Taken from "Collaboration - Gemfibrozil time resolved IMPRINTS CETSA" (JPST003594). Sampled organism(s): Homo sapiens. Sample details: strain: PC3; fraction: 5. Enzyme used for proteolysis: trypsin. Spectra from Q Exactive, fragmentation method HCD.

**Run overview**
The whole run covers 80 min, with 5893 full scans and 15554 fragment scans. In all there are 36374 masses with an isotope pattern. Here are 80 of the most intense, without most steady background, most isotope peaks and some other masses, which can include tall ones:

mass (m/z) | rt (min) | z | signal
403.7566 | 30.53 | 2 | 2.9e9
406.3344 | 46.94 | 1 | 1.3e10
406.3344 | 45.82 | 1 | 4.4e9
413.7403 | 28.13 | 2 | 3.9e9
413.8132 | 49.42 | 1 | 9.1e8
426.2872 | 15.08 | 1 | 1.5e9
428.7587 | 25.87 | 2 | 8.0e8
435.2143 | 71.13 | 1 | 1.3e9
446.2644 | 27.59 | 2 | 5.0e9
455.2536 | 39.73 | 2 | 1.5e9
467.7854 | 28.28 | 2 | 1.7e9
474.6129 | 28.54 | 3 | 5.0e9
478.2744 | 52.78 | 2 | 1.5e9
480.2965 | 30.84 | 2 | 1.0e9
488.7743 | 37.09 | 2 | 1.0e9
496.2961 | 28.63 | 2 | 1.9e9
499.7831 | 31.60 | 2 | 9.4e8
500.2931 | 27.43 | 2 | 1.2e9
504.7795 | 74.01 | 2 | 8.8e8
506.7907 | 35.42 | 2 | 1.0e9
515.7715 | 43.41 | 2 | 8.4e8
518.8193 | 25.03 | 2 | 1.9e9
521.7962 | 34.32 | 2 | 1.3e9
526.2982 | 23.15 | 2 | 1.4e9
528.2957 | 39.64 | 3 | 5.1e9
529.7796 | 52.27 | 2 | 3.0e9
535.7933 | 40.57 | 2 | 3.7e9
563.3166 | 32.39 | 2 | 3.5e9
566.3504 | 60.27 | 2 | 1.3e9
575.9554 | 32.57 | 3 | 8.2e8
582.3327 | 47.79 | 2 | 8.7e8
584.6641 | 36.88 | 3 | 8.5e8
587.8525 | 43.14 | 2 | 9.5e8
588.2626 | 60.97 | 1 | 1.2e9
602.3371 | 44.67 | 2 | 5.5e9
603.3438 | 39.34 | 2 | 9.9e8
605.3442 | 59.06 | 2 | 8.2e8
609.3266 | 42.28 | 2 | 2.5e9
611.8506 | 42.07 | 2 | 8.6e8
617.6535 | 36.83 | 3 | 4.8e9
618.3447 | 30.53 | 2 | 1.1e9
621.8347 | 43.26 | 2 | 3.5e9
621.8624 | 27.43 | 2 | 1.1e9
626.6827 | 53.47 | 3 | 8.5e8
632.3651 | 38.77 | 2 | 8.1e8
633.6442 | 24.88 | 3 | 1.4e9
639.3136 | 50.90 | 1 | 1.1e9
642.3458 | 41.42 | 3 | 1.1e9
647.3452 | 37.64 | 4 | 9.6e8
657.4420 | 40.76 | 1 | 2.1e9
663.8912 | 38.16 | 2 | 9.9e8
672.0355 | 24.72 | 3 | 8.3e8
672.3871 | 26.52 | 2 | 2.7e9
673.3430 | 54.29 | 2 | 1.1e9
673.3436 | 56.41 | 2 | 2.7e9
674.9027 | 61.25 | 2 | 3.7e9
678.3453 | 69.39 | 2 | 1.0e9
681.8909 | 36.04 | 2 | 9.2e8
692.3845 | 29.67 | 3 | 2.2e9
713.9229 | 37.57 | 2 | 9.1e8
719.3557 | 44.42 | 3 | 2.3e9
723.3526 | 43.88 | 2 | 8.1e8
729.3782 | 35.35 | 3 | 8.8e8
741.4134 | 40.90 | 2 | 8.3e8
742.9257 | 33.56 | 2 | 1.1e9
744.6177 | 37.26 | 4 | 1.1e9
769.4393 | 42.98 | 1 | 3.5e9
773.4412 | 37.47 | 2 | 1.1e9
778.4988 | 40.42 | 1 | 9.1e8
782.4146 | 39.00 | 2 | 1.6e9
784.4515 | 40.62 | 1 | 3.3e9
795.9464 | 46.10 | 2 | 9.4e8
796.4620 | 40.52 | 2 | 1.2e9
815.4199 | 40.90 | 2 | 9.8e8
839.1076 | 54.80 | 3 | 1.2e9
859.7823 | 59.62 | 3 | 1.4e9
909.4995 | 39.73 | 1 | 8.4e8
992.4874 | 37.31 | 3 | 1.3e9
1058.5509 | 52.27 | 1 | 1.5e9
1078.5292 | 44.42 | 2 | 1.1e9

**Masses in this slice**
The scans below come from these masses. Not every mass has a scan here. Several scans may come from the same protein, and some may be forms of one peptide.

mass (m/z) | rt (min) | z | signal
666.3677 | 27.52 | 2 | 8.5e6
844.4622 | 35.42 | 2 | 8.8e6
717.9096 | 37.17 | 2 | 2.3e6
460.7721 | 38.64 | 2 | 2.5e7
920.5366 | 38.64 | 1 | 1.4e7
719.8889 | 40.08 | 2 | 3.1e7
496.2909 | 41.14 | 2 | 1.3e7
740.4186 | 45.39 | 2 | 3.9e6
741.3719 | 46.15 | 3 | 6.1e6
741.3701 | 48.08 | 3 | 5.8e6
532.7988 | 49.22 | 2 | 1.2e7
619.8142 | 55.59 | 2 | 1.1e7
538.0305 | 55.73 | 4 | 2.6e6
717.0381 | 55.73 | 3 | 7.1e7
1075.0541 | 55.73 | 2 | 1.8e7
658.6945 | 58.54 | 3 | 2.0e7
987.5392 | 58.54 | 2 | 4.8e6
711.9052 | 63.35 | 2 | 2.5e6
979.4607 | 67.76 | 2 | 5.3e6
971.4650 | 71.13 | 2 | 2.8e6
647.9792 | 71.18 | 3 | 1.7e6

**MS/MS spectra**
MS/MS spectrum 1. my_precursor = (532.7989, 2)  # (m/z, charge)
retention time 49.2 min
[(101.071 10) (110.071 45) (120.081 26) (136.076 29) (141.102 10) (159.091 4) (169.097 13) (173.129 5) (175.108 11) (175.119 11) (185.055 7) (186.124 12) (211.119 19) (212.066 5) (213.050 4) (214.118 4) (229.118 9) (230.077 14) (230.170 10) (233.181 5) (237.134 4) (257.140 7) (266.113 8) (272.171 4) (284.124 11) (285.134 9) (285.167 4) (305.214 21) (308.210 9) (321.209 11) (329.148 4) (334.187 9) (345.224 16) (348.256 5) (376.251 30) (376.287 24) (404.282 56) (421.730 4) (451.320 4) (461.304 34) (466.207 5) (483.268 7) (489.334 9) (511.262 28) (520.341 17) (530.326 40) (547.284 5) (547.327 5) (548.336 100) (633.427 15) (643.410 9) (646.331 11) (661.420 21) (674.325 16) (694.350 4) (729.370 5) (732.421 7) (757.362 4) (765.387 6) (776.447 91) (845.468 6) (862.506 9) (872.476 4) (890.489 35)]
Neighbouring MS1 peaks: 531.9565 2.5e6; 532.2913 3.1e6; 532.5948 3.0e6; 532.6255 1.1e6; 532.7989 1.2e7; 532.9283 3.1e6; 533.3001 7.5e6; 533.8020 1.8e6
Fragment annotation: 175.108 y2+ +VG, 404.282 b1+ +[+304.2071]-V, 461.304 b2+ +G, 548.336 b3+ +S, 661.420 b4+ +L, 776.447 b5+ +D, 890.489 b6+ +N, 530.326 b3-H2O+, 643.410 b4-H2O+, 872.476 b6-H2O+, 376.287 a1+, 520.341 a3+, 633.427 a4+, 186.124 internal-NV-CO, 214.118 internal-NV, 229.118 internal-LD, 230.077 internal-DN, 329.148 internal-DNV, 305.214 intact tag
Peptide candidates:
1. [+304.2071]-VGSLDNVG (confidence 0.98)
From: Microtubule-associated protein 4 (MAP4, P27816)

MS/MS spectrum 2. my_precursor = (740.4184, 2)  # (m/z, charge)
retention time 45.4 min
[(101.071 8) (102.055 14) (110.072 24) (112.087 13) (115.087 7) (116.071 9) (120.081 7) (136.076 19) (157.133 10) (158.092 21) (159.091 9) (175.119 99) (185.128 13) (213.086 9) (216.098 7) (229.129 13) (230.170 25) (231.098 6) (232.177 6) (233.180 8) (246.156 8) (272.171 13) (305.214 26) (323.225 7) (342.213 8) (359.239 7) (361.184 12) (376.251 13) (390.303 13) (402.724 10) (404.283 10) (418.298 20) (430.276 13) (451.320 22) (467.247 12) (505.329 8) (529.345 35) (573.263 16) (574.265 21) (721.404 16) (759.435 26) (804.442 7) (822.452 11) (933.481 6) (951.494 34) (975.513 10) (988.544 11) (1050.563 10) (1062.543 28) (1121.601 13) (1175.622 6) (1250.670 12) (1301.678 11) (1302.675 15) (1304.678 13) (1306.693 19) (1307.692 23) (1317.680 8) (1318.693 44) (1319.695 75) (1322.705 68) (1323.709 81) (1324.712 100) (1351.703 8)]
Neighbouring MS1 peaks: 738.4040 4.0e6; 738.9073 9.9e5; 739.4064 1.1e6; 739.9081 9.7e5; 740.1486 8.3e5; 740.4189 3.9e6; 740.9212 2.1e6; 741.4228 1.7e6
Fragment annotation: 175.119 y1+ +R, 246.156 y2+ +A, 359.239 y3+ +L, 430.276 y4+ +A, 529.345 y5+ +V, 759.435 y7+ +TE, 975.513 y9+ +SE, 1062.543 y10+ +S, 418.298 b1+ +[+304.2071]-L, 505.329 b2+ +S, 721.404 b4+ +SE, 822.452 b5+ +T, 951.494 b6+ +E, 1050.563 b7+ +V, 1121.601 b8+ +A, 158.092 y1-NH3+, 229.129 y2-NH3+, 342.213 y3-NH3+, 804.442 b5-H2O+, 933.481 b6-H2O+, 390.303 a1+, 102.055 E immonium, 112.087 R-NH3 immonium, 305.214 intact tag
Peptide candidates:
1. [+304.2071]-LSSETEVALAR (confidence 0.99)
From: Microtubule-associated protein 4 (MAP4, P27816)

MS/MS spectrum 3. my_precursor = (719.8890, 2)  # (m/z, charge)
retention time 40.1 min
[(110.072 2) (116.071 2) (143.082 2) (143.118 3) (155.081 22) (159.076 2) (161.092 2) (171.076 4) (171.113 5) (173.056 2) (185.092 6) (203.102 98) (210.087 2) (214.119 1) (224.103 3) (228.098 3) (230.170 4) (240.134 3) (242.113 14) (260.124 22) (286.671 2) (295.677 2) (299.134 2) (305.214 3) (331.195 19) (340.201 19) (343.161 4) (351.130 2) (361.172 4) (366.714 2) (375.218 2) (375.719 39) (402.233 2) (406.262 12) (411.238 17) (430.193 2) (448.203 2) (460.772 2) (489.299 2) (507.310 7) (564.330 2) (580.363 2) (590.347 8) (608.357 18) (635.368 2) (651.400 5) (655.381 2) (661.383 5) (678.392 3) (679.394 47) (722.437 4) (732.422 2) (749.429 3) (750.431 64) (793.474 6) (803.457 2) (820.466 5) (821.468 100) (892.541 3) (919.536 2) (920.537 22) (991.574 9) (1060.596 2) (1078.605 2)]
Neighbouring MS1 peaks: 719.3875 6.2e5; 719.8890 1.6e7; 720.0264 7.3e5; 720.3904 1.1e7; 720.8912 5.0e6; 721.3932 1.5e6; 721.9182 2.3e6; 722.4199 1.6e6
Fragment annotation: 203.102 y2+ +PS, 260.124 y3+ +G, 361.172 y4+ +T, 448.203 y5+ +S, 406.262 b1+ +[+304.2071]-T, 507.310 b2+ +T, 608.357 b3+ +T, 679.394 b4+ +A, 750.431 b5+ +A, 821.468 b6+ +A, 920.537 b7+ +V, 991.574 b8+ +A, 1078.605 b9+ +S, 185.092 y2-H2O+, 242.113 y3-H2O+, 343.161 y4-H2O+, 430.193 y5-H2O+, 489.299 b2-H2O+, 590.347 b3-H2O+, 661.383 b4-H2O+, 732.422 b5-H2O+, 803.457 b6-H2O+, 1060.596 b9-H2O+, 580.363 a3+, 651.400 a4+, 722.437 a5+, 793.474 a6+, 892.541 a7+, 143.082 internal-AA, 143.118 internal-AV-CO, 155.081 internal-GP, 159.076 internal-AS, 171.113 internal-AV, 214.119 internal-AAA, 305.214 intact tag
Peptide candidates:
1. [+304.2071]-TTTAAAVASTGPS (confidence 0.99)
From: Microtubule-associated protein 4 (MAP4, P27816)

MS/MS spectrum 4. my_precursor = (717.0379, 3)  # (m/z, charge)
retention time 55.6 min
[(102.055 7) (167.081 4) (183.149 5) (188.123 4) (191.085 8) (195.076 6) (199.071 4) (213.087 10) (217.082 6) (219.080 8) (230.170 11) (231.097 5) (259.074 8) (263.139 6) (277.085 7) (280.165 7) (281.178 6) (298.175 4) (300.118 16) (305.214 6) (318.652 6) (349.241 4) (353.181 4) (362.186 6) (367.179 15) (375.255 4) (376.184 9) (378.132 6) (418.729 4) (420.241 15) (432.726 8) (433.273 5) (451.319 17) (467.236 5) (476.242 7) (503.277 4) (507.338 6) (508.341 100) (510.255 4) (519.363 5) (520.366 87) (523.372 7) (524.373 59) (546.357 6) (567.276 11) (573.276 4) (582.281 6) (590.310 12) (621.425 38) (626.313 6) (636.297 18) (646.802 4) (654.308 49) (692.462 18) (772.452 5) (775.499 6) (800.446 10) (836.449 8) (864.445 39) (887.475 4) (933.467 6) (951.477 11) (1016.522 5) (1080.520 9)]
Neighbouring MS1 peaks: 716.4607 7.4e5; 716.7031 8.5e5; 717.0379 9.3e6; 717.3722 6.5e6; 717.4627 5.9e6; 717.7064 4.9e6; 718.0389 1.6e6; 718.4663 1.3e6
Fragment annotation: 451.319 y1+ +K[+304.2071], 508.341 y2+ +G, 621.425 y3+ +L, 692.462 y4+ +A, 420.241 b1+ +[+304.2071]-D, 567.276 b2+ +M[+15.9949], 654.308 b3+ +S, 864.445 b5+ +PL, 951.477 b6+ +S, 1080.520 b7+ +E, 775.499 y5-CH4SO+, 503.277 b2-CH4SO+, 590.310 b3-CH4SO+, 636.297 b3-H2O+, 800.446 b5-CH4SO+, 887.475 b6-CH4SO+, 933.467 b6-H2O+, 1016.522 b7-CH4SO+, 626.313 a3+, 836.449 a5+, 191.085 internal-M[+15.9949]A-CO, 199.071 internal-SE-H2O, 213.087 internal-ET-H2O, 217.082 internal-SE, 219.080 internal-M[+15.9949]A, 231.097 internal-ET, 259.074 internal-EM[+15.9949]-H2O, 277.085 internal-EM[+15.9949], 280.165 internal-SPL-H2O, 298.175 internal-SPL, 378.132 internal-TEM[+15.9949], 102.055 E immonium, 305.214 intact tag
Peptide candidates:
1. [+304.2071]-DM[+15.9949]SPLSETEM[+15.9949]ALGK[+304.2071] (confidence 0.99)
From: Microtubule-associated protein 4 (MAP4, P27816)

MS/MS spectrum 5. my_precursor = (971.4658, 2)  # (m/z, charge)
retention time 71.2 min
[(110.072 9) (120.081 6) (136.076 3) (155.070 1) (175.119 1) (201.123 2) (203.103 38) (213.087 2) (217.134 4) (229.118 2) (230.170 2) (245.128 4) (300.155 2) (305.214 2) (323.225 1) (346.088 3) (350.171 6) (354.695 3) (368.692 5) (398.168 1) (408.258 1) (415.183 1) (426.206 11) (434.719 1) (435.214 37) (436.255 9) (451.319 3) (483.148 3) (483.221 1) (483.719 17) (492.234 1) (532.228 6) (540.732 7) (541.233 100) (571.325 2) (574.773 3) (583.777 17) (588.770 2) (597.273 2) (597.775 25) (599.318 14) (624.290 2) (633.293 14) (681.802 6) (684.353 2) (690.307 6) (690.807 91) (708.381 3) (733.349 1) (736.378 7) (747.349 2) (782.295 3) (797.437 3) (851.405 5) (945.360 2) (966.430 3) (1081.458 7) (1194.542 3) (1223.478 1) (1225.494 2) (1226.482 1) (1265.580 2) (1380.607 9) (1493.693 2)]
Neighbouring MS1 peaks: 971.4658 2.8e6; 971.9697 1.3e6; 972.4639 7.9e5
Fragment annotation: 203.103 y2+ +PS, 350.171 y3+ +F, 436.255 b1+ +[+304.2071]-M, 599.318 b2+ +Y, 736.378 b3+ +H, 851.405 b4+ +D, 966.430 b5+ +D, 1081.458 b6+ +D, 1194.542 b7+ +L, 597.775 b7++, 1265.580 b8+ +A, 633.293 b8++, 1380.607 b9+ +D, 690.807 b9++, 1493.693 b10+ +L, 747.349 b10++, 588.770 b7-H2O++, 624.290 b8-H2O++, 681.802 b9-H2O++, 408.258 a1+, 571.325 a2+, 708.381 a3+, 201.123 internal-DL-CO, 217.134 internal-FP-CO, 229.118 internal-DL, 245.128 internal-FP, 300.155 internal-DLA, 346.088 internal-DDD, 415.183 internal-DDLA, 483.148 internal-HDDD, 110.072 H immonium, 120.081 F immonium, 136.076 Y immonium, 305.214 intact tag
Peptide candidates:
1. [+304.2071]-MYHDDDLADLVFPS (confidence 0.99)
From: Microtubule-associated protein 4 (MAP4, P27816)

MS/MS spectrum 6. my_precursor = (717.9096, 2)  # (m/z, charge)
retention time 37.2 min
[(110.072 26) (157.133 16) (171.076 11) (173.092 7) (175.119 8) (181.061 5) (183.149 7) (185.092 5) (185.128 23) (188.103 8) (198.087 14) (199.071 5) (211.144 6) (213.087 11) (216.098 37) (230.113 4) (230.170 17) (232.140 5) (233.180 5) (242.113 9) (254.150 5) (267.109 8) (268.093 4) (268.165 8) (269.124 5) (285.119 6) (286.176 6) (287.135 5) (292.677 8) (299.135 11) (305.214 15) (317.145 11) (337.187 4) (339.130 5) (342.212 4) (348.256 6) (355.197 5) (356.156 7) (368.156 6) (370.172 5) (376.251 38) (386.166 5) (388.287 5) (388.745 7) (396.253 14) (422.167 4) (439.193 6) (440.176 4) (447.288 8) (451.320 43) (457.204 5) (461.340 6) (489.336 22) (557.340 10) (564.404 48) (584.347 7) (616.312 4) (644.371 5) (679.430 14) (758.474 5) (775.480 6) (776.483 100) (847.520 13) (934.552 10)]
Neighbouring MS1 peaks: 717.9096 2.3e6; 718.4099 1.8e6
Fragment annotation: 451.320 y1+ +K[+304.2071], 564.404 y2+ +L, 679.430 y3+ +D, 776.483 y4+ +P, 847.520 y5+ +A, 934.552 y6+ +S, 185.128 b2+ +LA, 286.176 b3+ +T, 758.474 y4-H2O+, 268.165 b3-H2O+, 157.133 a2+, 269.124 internal-ATN-H2O, 287.135 internal-ATN, 299.135 internal-TNT-H2O, 317.145 internal-TNT, 305.214 intact tag
Peptide candidates:
1. LATNTSAPDLK[+304.2071] (confidence 0.99)
From: Microtubule-associated protein 4 (MAP4, P27816)

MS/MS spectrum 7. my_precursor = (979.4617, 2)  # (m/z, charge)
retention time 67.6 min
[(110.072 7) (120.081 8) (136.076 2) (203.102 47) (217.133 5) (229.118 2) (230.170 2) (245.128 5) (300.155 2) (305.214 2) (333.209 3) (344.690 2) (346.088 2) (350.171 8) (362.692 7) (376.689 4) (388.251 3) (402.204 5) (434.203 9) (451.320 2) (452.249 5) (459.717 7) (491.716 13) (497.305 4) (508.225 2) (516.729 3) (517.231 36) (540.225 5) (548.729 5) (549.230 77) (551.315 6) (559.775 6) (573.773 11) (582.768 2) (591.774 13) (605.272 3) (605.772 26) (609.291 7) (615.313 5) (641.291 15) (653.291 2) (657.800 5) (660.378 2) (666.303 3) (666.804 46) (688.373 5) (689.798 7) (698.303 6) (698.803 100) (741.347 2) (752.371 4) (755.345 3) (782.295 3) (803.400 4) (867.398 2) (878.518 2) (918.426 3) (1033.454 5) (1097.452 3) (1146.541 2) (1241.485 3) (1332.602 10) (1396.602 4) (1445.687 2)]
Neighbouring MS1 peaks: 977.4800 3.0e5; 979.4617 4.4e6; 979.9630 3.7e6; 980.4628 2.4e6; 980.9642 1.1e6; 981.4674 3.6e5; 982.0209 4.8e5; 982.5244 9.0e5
Compared with scan 5, the neutral mass is about 15.99 Da heavier. The peaks in common include scan 5's y2+ and y3+. Moved by the same mass: that scan's b1+ to 452.249, b2+ to 615.313, b3+ to 752.371, b4+ to 867.398, b6+ to 1097.452.
Fragment annotation: 203.102 y2+ +PS, 350.171 y3+ +F, 452.249 b1+ +[+304.2071]-M[+15.9949], 615.313 b2+ +Y, 752.371 b3+ +H, 867.398 b4+ +D, 1097.452 b6+ +DD, 605.772 b7++ +L, 641.291 b8++ +A, 1396.602 b9+ +D, 698.803 b9++, 755.345 b10++ +L, 551.315 b2-CH4SO+, 688.373 b3-CH4SO+, 803.400 b4-CH4SO+, 918.426 b5-CH4SO+, 1033.454 b6-CH4SO+, 1146.541 b7-CH4SO+, 1332.602 b9-CH4SO+, 689.798 b9-H2O++, 1445.687 b10-CH4SO+, 217.133 internal-FP-CO, 229.118 internal-DL, 245.128 internal-FP, 300.155 internal-DLA, 346.088 internal-DDD, 110.072 H immonium, 120.081 F immonium, 136.076 Y immonium, 305.214 intact tag
Peptide candidates:
1. [+304.2071]-M[+15.9949]YHDDDLADLVFPS (confidence 0.99)
From: Microtubule-associated protein 4 (MAP4, P27816)

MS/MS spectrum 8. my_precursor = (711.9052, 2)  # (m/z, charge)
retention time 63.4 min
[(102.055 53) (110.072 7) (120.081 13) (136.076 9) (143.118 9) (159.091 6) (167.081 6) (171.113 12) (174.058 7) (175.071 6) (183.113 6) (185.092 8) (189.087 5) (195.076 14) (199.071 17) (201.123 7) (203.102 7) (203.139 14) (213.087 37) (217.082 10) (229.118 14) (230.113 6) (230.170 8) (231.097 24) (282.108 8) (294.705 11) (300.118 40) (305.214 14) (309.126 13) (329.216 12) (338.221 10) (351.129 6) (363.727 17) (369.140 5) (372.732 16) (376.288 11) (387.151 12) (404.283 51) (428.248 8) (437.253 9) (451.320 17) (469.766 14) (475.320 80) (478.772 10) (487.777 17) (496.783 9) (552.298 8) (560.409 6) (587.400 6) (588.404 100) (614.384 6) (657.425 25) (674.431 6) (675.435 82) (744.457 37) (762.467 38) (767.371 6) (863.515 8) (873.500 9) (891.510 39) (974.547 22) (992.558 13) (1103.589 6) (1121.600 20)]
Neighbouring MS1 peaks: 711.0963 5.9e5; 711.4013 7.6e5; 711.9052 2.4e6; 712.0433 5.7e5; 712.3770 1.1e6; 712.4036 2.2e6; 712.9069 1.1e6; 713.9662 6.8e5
Fragment annotation: 203.139 y2+ +AL, 404.283 b1+ +[+304.2071]-V, 475.320 b2+ +A, 588.404 b3+ +L, 675.435 b4+ +S, 762.467 b5+ +S, 891.510 b6+ +E, 992.558 b7+ +T, 1121.600 b8+ +E, 657.425 b4-H2O+, 744.457 b5-H2O+, 873.500 b6-H2O+, 974.547 b7-H2O+, 1103.589 b8-H2O+, 376.288 a1+, 560.409 a3+, 863.515 a6+, 143.118 internal-VA-CO, 171.113 internal-VA, 175.071 internal-SS, 183.113 internal-LS-H2O, 189.087 internal-SE-CO, 199.071 internal-SE-H2O, 201.123 internal-LS, 203.102 internal-ET-CO, 213.087 internal-ET-H2O, 217.082 internal-SE, 229.118 internal-EV, 231.097 internal-ET, 102.055 E immonium, 305.214 intact tag
Peptide candidates:
1. [+304.2071]-VALSSETEVAL (confidence 0.99)
From: Microtubule-associated protein 4 (MAP4, P27816)

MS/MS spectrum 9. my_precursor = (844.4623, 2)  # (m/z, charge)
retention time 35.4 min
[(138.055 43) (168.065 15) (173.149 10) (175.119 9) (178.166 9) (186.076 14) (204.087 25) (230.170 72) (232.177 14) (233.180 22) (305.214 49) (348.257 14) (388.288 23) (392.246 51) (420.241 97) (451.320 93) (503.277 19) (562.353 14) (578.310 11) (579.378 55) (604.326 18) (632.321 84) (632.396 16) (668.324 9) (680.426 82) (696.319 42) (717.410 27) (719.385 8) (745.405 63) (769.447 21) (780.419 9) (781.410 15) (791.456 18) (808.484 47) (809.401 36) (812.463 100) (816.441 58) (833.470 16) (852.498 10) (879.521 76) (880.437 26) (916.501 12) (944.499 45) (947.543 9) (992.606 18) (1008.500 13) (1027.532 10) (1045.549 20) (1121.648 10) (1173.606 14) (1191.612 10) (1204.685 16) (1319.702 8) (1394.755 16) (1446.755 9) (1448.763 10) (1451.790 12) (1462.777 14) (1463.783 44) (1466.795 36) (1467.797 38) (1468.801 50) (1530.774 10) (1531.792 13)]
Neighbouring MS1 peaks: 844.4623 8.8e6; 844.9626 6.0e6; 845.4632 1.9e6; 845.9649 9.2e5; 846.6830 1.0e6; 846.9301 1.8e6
Fragment annotation: 451.320 y1+ +K[+304.2071], 579.378 y2+ +Q, 680.426 y3+ +T, 808.484 y4+ +Q, 879.521 y5+ +A, 992.606 y6+ +I, 1121.648 y7+ +E, 420.241 b1+ +[+304.2071]-D, 696.319 b3+ +M[+15.9949]E, 809.401 b4+ +I, 880.437 b5+ +A, 1008.500 b6+ +Q, 562.353 y2-NH3+, 791.456 y4-NH3+, 1204.685 y8-CH4SO+, 503.277 b2-CH4SO+, 632.321 b3-CH4SO+, 745.405 b4-CH4SO+, 816.441 b5-CH4SO+, 944.499 b6-CH4SO+, 1045.549 b7-CH4SO+, 1173.606 b8-CH4SO+, 392.246 a1+, 668.324 a3+, 781.410 a4+, 812.463 p-CH4SO++, 305.214 intact tag
Peptide candidates:
1. [+304.2071]-DM[+15.9949]EIAQTQK[+304.2071] (confidence 0.99)
From: Microtubule-associated protein 4 (MAP4, P27816)

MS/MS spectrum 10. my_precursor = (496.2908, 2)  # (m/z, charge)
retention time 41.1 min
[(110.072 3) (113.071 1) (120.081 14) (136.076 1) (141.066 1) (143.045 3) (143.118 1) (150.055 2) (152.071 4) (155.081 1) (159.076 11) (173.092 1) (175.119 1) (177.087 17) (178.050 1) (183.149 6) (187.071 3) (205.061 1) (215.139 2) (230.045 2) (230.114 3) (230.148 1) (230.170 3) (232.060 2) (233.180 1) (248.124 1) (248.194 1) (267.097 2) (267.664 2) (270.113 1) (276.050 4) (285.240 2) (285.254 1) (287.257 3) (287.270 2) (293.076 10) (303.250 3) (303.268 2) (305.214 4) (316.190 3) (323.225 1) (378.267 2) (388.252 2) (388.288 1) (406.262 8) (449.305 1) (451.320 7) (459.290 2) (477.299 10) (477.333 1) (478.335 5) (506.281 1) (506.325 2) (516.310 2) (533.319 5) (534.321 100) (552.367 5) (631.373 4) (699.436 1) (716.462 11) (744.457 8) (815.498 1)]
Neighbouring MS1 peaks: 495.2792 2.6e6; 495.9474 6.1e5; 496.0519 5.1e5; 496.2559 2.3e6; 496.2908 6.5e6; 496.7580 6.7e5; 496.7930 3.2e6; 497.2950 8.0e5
Fragment annotation: 177.087 y2+ +SA, 248.124 y3+ +A, 406.262 b1+ +[+304.2071]-T, 477.299 b2+ +A, 534.321 b3+ +G, 631.373 b4+ +P, 744.457 b5+ +I, 815.498 b6+ +A, 159.076 y2-H2O+, 230.114 y3-H2O+, 459.290 b2-H2O+, 516.310 b3-H2O+, 378.267 a1+, 449.305 a2+, 506.325 a3+, 716.462 a5+, 155.081 internal-GP, 305.214 intact tag
Peptide candidates:
1. [+304.2071]-TAGPIASA (confidence 0.99)
From: Microtubule-associated protein 4 (MAP4, P27816)

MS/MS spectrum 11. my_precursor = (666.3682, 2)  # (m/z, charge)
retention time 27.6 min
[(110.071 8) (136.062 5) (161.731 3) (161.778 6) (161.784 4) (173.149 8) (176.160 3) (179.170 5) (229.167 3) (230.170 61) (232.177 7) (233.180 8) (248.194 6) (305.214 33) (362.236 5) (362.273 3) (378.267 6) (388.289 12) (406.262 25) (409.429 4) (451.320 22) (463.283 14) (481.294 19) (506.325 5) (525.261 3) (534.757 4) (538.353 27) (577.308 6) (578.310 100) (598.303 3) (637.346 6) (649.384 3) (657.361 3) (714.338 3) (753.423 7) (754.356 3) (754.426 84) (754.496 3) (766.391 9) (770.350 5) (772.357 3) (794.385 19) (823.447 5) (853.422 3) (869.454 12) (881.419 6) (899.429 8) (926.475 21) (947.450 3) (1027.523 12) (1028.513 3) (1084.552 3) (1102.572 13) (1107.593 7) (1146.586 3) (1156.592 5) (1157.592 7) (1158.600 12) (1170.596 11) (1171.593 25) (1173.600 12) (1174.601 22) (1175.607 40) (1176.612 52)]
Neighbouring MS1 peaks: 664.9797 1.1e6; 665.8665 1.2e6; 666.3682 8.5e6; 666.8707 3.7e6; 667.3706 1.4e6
Fragment annotation: 451.320 y1+ +K[+304.2071], 538.353 y2+ +S, 754.426 y4+ +SE, 869.454 y5+ +N[+0.9840], 926.475 y6+ +G, 406.262 b1+ +[+304.2071]-T, 463.283 b2+ +G, 578.310 b3+ +N[+0.9840], 794.385 b5+ +SE, 881.419 b6+ +S, 649.384 y3-H2O+, 378.267 a1+, 766.391 a5+, 853.422 a6+, 657.361 p-H2O++, 305.214 intact tag
Peptide candidates:
1. [+304.2071]-TGN[+0.9840]SESK[+304.2071] (confidence 0.95)
From: Microtubule-associated protein 4 (MAP4, P27816)

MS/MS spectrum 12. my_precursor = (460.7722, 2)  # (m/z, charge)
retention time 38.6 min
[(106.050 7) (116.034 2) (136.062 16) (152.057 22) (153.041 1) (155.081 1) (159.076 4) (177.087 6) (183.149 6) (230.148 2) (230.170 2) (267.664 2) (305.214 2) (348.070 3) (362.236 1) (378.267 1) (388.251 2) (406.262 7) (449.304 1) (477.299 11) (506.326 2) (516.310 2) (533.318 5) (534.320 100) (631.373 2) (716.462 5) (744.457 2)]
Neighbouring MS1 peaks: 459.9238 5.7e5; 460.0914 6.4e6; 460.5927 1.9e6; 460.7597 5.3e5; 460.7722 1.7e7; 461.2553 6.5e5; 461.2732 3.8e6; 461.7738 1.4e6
Against scan 10, this peptide measures about 71.04 Da lighter. Recurring here: scan 10's b1+, b2+, b3+, b4+ and b5+. Moved by the same mass: that scan's y2+ to 106.050 (y1+ here), y3+ to 177.087 (y2+ here).
Fragment annotation: 106.050 y1+ +S, 177.087 y2+ +A, 406.262 b1+ +[+304.2071]-T, 477.299 b2+ +A, 534.320 b3+ +G, 631.373 b4+ +P, 744.457 b5+ +I, 159.076 y2-H2O+, 516.310 b3-H2O+, 378.267 a1+, 449.304 a2+, 506.326 a3+, 716.462 a5+, 155.081 internal-GP, 305.214 intact tag
Peptide candidates:
1. [+304.2071]-TAGPIAS (confidence 0.99)
From: Microtubule-associated protein 4 (MAP4, P27816)

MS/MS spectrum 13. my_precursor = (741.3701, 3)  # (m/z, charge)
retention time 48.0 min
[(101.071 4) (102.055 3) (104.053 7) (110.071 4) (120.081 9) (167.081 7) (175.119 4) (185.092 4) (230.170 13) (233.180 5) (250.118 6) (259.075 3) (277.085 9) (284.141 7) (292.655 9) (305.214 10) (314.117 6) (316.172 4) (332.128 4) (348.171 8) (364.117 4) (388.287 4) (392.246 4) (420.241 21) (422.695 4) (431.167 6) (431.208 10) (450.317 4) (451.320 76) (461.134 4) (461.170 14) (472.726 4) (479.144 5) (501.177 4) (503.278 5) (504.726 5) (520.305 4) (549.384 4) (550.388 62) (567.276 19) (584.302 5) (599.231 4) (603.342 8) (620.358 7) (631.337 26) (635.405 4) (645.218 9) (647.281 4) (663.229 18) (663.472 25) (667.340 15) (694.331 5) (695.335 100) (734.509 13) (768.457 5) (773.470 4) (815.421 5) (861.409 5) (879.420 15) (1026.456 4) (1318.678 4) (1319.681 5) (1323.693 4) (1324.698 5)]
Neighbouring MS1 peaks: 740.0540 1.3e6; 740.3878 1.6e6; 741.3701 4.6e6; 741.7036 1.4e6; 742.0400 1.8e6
Fragment annotation: 451.320 y1+ +K[+304.2071], 550.388 y2+ +V, 663.472 y3+ +L, 734.509 y4+ +A, 420.241 b1+ +[+304.2071]-D, 567.276 b2+ +M[+15.9949], 695.335 b3+ +Q, 879.420 b5+ +PS, 1026.456 b6+ +M[+15.9949], 503.278 b2-CH4SO+, 631.337 b3-CH4SO+, 815.421 b5-CH4SO+, 861.409 b5-H2O+, 392.246 a1+, 667.340 a3+, 167.081 internal-PS-H2O, 185.092 internal-PS, 259.075 internal-M[+15.9949]E-H2O, 277.085 internal-M[+15.9949]E, 314.117 internal-PSM[+15.9949]-H2O, 332.128 internal-PSM[+15.9949], 364.117 internal-SM[+15.9949]E, 461.170 internal-PSM[+15.9949]E, 479.144 internal-M[+15.9949]ESD, 663.229 internal-PSM[+15.9949]ESD, 101.071 Q immonium, 102.055 E immonium, 104.053 M immonium, 305.214 intact tag
Peptide candidates:
1. [+304.2071]-DM[+15.9949]QPSM[+15.9949]ESDMALVK[+304.2071] (confidence 0.95)
From: Microtubule-associated protein 4 (MAP4, P27816)

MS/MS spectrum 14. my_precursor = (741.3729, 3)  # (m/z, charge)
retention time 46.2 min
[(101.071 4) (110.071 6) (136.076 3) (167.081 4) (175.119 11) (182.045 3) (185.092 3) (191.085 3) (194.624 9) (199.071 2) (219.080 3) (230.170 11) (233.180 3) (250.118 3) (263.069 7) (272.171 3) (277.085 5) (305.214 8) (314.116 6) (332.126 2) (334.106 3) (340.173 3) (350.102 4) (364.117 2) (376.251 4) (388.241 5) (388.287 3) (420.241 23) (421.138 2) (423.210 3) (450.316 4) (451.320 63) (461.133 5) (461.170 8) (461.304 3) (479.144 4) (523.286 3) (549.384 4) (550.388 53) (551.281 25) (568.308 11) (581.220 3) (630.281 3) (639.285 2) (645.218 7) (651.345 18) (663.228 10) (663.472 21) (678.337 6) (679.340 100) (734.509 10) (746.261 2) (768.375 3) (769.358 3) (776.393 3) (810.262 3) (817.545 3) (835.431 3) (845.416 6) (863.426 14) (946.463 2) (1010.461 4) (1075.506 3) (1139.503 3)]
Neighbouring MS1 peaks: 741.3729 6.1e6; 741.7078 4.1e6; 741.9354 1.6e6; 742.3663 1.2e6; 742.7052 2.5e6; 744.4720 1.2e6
The same precursor as scan 13, but 2 min earlier. A modification may sit on another residue here, which would move the fragments between the two sites. Recurring here: that scan's b1+, y1+, y2+, y3+ and y4+.
Fragment annotation: 451.320 y1+ +K[+304.2071], 550.388 y2+ +V, 663.472 y3+ +L, 734.509 y4+ +A, 420.241 b1+ +[+304.2071]-D, 551.281 b2+ +M, 679.340 b3+ +Q, 776.393 b4+ +P, 863.426 b5+ +S, 1010.461 b6+ +M[+15.9949], 1139.503 b7+ +E, 817.545 y5-CH4SO+, 845.416 b5-H2O+, 946.463 b6-CH4SO+, 1075.506 b7-CH4SO+, 523.286 a2+, 651.345 a3+, 835.431 a5+, 167.081 internal-PS-H2O, 185.092 internal-PS, 191.085 internal-M[+15.9949]A-CO, 219.080 internal-M[+15.9949]A, 263.069 internal-DM[+15.9949], 277.085 internal-M[+15.9949]E, 314.116 internal-PSM[+15.9949]-H2O, 332.126 internal-PSM[+15.9949], 334.106 internal-DM[+15.9949]A, 350.102 internal-SDM[+15.9949], 364.117 internal-SM[+15.9949]E, 421.138 internal-SDM[+15.9949]A, 461.170 internal-PSM[+15.9949]E, 479.144 internal-M[+15.9949]ESD, 663.228 internal-PSM[+15.9949]ESD, 101.071 Q immonium, 305.214 intact tag
Peptide candidates:
1. [+304.2071]-DMQPSM[+15.9949]ESDM[+15.9949]ALVK[+304.2071] (confidence 0.99)
From: Microtubule-associated protein 4 (MAP4, P27816)

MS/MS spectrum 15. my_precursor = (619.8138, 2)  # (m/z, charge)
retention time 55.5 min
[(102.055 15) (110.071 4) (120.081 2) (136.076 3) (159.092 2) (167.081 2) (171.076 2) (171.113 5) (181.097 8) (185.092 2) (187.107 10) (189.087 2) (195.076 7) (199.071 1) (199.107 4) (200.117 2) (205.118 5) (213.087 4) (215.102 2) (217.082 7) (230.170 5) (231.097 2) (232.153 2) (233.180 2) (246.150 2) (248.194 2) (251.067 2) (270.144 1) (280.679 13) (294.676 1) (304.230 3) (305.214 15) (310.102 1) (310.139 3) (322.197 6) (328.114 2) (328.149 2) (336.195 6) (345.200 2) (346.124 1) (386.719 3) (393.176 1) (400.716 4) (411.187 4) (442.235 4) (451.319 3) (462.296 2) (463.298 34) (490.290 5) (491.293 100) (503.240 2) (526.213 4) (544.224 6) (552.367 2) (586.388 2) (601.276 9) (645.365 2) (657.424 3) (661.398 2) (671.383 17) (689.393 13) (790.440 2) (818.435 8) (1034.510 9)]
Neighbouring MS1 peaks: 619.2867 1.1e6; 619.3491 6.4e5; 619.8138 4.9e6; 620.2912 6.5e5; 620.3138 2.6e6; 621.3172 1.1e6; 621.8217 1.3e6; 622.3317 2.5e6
Fragment annotation: 205.118 y2+ +VS, 491.293 b1+ +[+304.2071]-W, 689.393 b3+ +PT, 818.435 b4+ +E, 1034.510 b6+ +TD, 187.107 y2-H2O+, 671.383 b3-H2O+, 463.298 a1+, 661.398 a3+, 790.440 a4+, 171.113 internal-PT-CO, 181.097 internal-PT-H2O, 189.087 internal-TD-CO, 199.071 internal-TD-H2O, 199.107 internal-PT, 213.087 internal-TE-H2O, 215.102 internal-DV, 217.082 internal-TD, 231.097 internal-TE, 310.139 internal-PTE-H2O, 328.114 internal-ETD-H2O, 328.149 internal-PTE, 346.124 internal-ETD, 544.224 internal-PTETD, 102.055 E immonium, 159.092 W immonium, 305.214 intact tag
Peptide candidates:
1. [+304.2071]-WPTETDVS (confidence 0.90)
From: Microtubule-associated protein 4 (MAP4, P27816)

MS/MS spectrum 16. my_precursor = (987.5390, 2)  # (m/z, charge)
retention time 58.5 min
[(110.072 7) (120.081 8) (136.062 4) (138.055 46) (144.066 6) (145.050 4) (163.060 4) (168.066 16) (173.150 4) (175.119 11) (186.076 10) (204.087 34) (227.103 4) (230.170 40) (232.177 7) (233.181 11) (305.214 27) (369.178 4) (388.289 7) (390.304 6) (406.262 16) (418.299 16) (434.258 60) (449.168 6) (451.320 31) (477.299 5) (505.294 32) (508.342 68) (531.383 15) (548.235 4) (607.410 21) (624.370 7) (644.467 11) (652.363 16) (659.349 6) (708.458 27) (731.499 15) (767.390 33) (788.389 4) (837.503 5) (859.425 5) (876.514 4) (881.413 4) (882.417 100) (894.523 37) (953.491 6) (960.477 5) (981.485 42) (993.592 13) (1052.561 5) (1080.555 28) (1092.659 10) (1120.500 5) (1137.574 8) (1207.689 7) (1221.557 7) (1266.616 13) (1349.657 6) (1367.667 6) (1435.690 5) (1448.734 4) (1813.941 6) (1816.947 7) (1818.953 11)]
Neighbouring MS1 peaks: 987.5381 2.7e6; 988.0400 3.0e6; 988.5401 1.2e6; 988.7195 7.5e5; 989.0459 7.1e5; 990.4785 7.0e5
Fragment annotation: 451.320 y1+ +K[+304.2071], 508.342 y2+ +G, 607.410 y3+ +V, 708.458 y4+ +T, 837.503 y5+ +E, 894.523 y6+ +G, 993.592 y7+ +V, 1092.659 y8+ +V, 1207.689 y9+ +D, 434.258 b1+ +[+304.2071]-E, 505.294 b2+ +A, 652.363 b3+ +F, 767.390 b4+ +D, 882.417 b5+ +D, 981.485 b6+ +V, 1080.555 b7+ +V, 1137.574 b8+ +G, 1266.616 b9+ +E, 1367.667 b10+ +T, 876.514 y6-H2O+, 1349.657 b10-H2O+, 1448.734 b11-H2O+, 406.262 a1+, 477.299 a2+, 624.370 a3+, 953.491 a6+, 1052.561 a7+, 449.168 internal-AFDD, 120.081 F immonium, 305.214 intact tag
Peptide candidates:
1. [+304.2071]-EAFDDVVGETVGK[+304.2071] (confidence 0.99)
From: Microtubule-associated protein 4 (MAP4, P27816)

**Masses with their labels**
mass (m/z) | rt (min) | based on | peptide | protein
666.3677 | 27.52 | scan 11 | [+304.2071]-TGN[+0.9840]SESK[+304.2071] | MAP4
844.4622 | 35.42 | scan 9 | [+304.2071]-DM[+15.9949]EIAQTQK[+304.2071] | MAP4
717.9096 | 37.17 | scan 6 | LATNTSAPDLK[+304.2071] | MAP4
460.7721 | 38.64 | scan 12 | [+304.2071]-TAGPIAS | MAP4
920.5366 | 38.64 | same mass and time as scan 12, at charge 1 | [+304.2071]-TAGPIAS | MAP4
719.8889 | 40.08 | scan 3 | [+304.2071]-TTTAAAVASTGPS | MAP4
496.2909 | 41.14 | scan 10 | [+304.2071]-TAGPIASA | MAP4
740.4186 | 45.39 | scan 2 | [+304.2071]-LSSETEVALAR | MAP4
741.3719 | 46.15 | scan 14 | [+304.2071]-DMQPSM[+15.9949]ESDM[+15.9949]ALVK[+304.2071] | MAP4
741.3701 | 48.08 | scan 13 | [+304.2071]-DM[+15.9949]QPSM[+15.9949]ESDMALVK[+304.2071] | MAP4
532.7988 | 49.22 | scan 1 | [+304.2071]-VGSLDNVG | MAP4
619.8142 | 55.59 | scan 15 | [+304.2071]-WPTETDVS | MAP4
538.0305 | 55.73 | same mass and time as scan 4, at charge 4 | [+304.2071]-DM[+15.9949]SPLSETEM[+15.9949]ALGK[+304.2071] | MAP4
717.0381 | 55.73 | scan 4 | [+304.2071]-DM[+15.9949]SPLSETEM[+15.9949]ALGK[+304.2071] | MAP4
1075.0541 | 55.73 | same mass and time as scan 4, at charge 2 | [+304.2071]-DM[+15.9949]SPLSETEM[+15.9949]ALGK[+304.2071] | MAP4
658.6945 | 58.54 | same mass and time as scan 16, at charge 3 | [+304.2071]-EAFDDVVGETVGK[+304.2071] | MAP4
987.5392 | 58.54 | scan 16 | [+304.2071]-EAFDDVVGETVGK[+304.2071] | MAP4
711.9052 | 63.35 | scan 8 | [+304.2071]-VALSSETEVAL | MAP4
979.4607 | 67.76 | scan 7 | [+304.2071]-M[+15.9949]YHDDDLADLVFPS | MAP4
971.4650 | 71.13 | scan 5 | [+304.2071]-MYHDDDLADLVFPS | MAP4
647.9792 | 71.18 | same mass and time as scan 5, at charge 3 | [+304.2071]-MYHDDDLADLVFPS | MAP4

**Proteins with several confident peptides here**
- Scans 1, 2, 3, 4, 5, 6, 7, 8, 9, 10, 11, 12, 13, 14, 15 and 16: 14 peptides of Microtubule-associated protein 4 (MAP4, P27816). These scans cover residues 32-44, 57-63, 143-156, 291-304, 322-329, 436-448, 505-518, 591-599, 810-822, 923-933, 977-984 and 1071-1078 of its 1152 residues.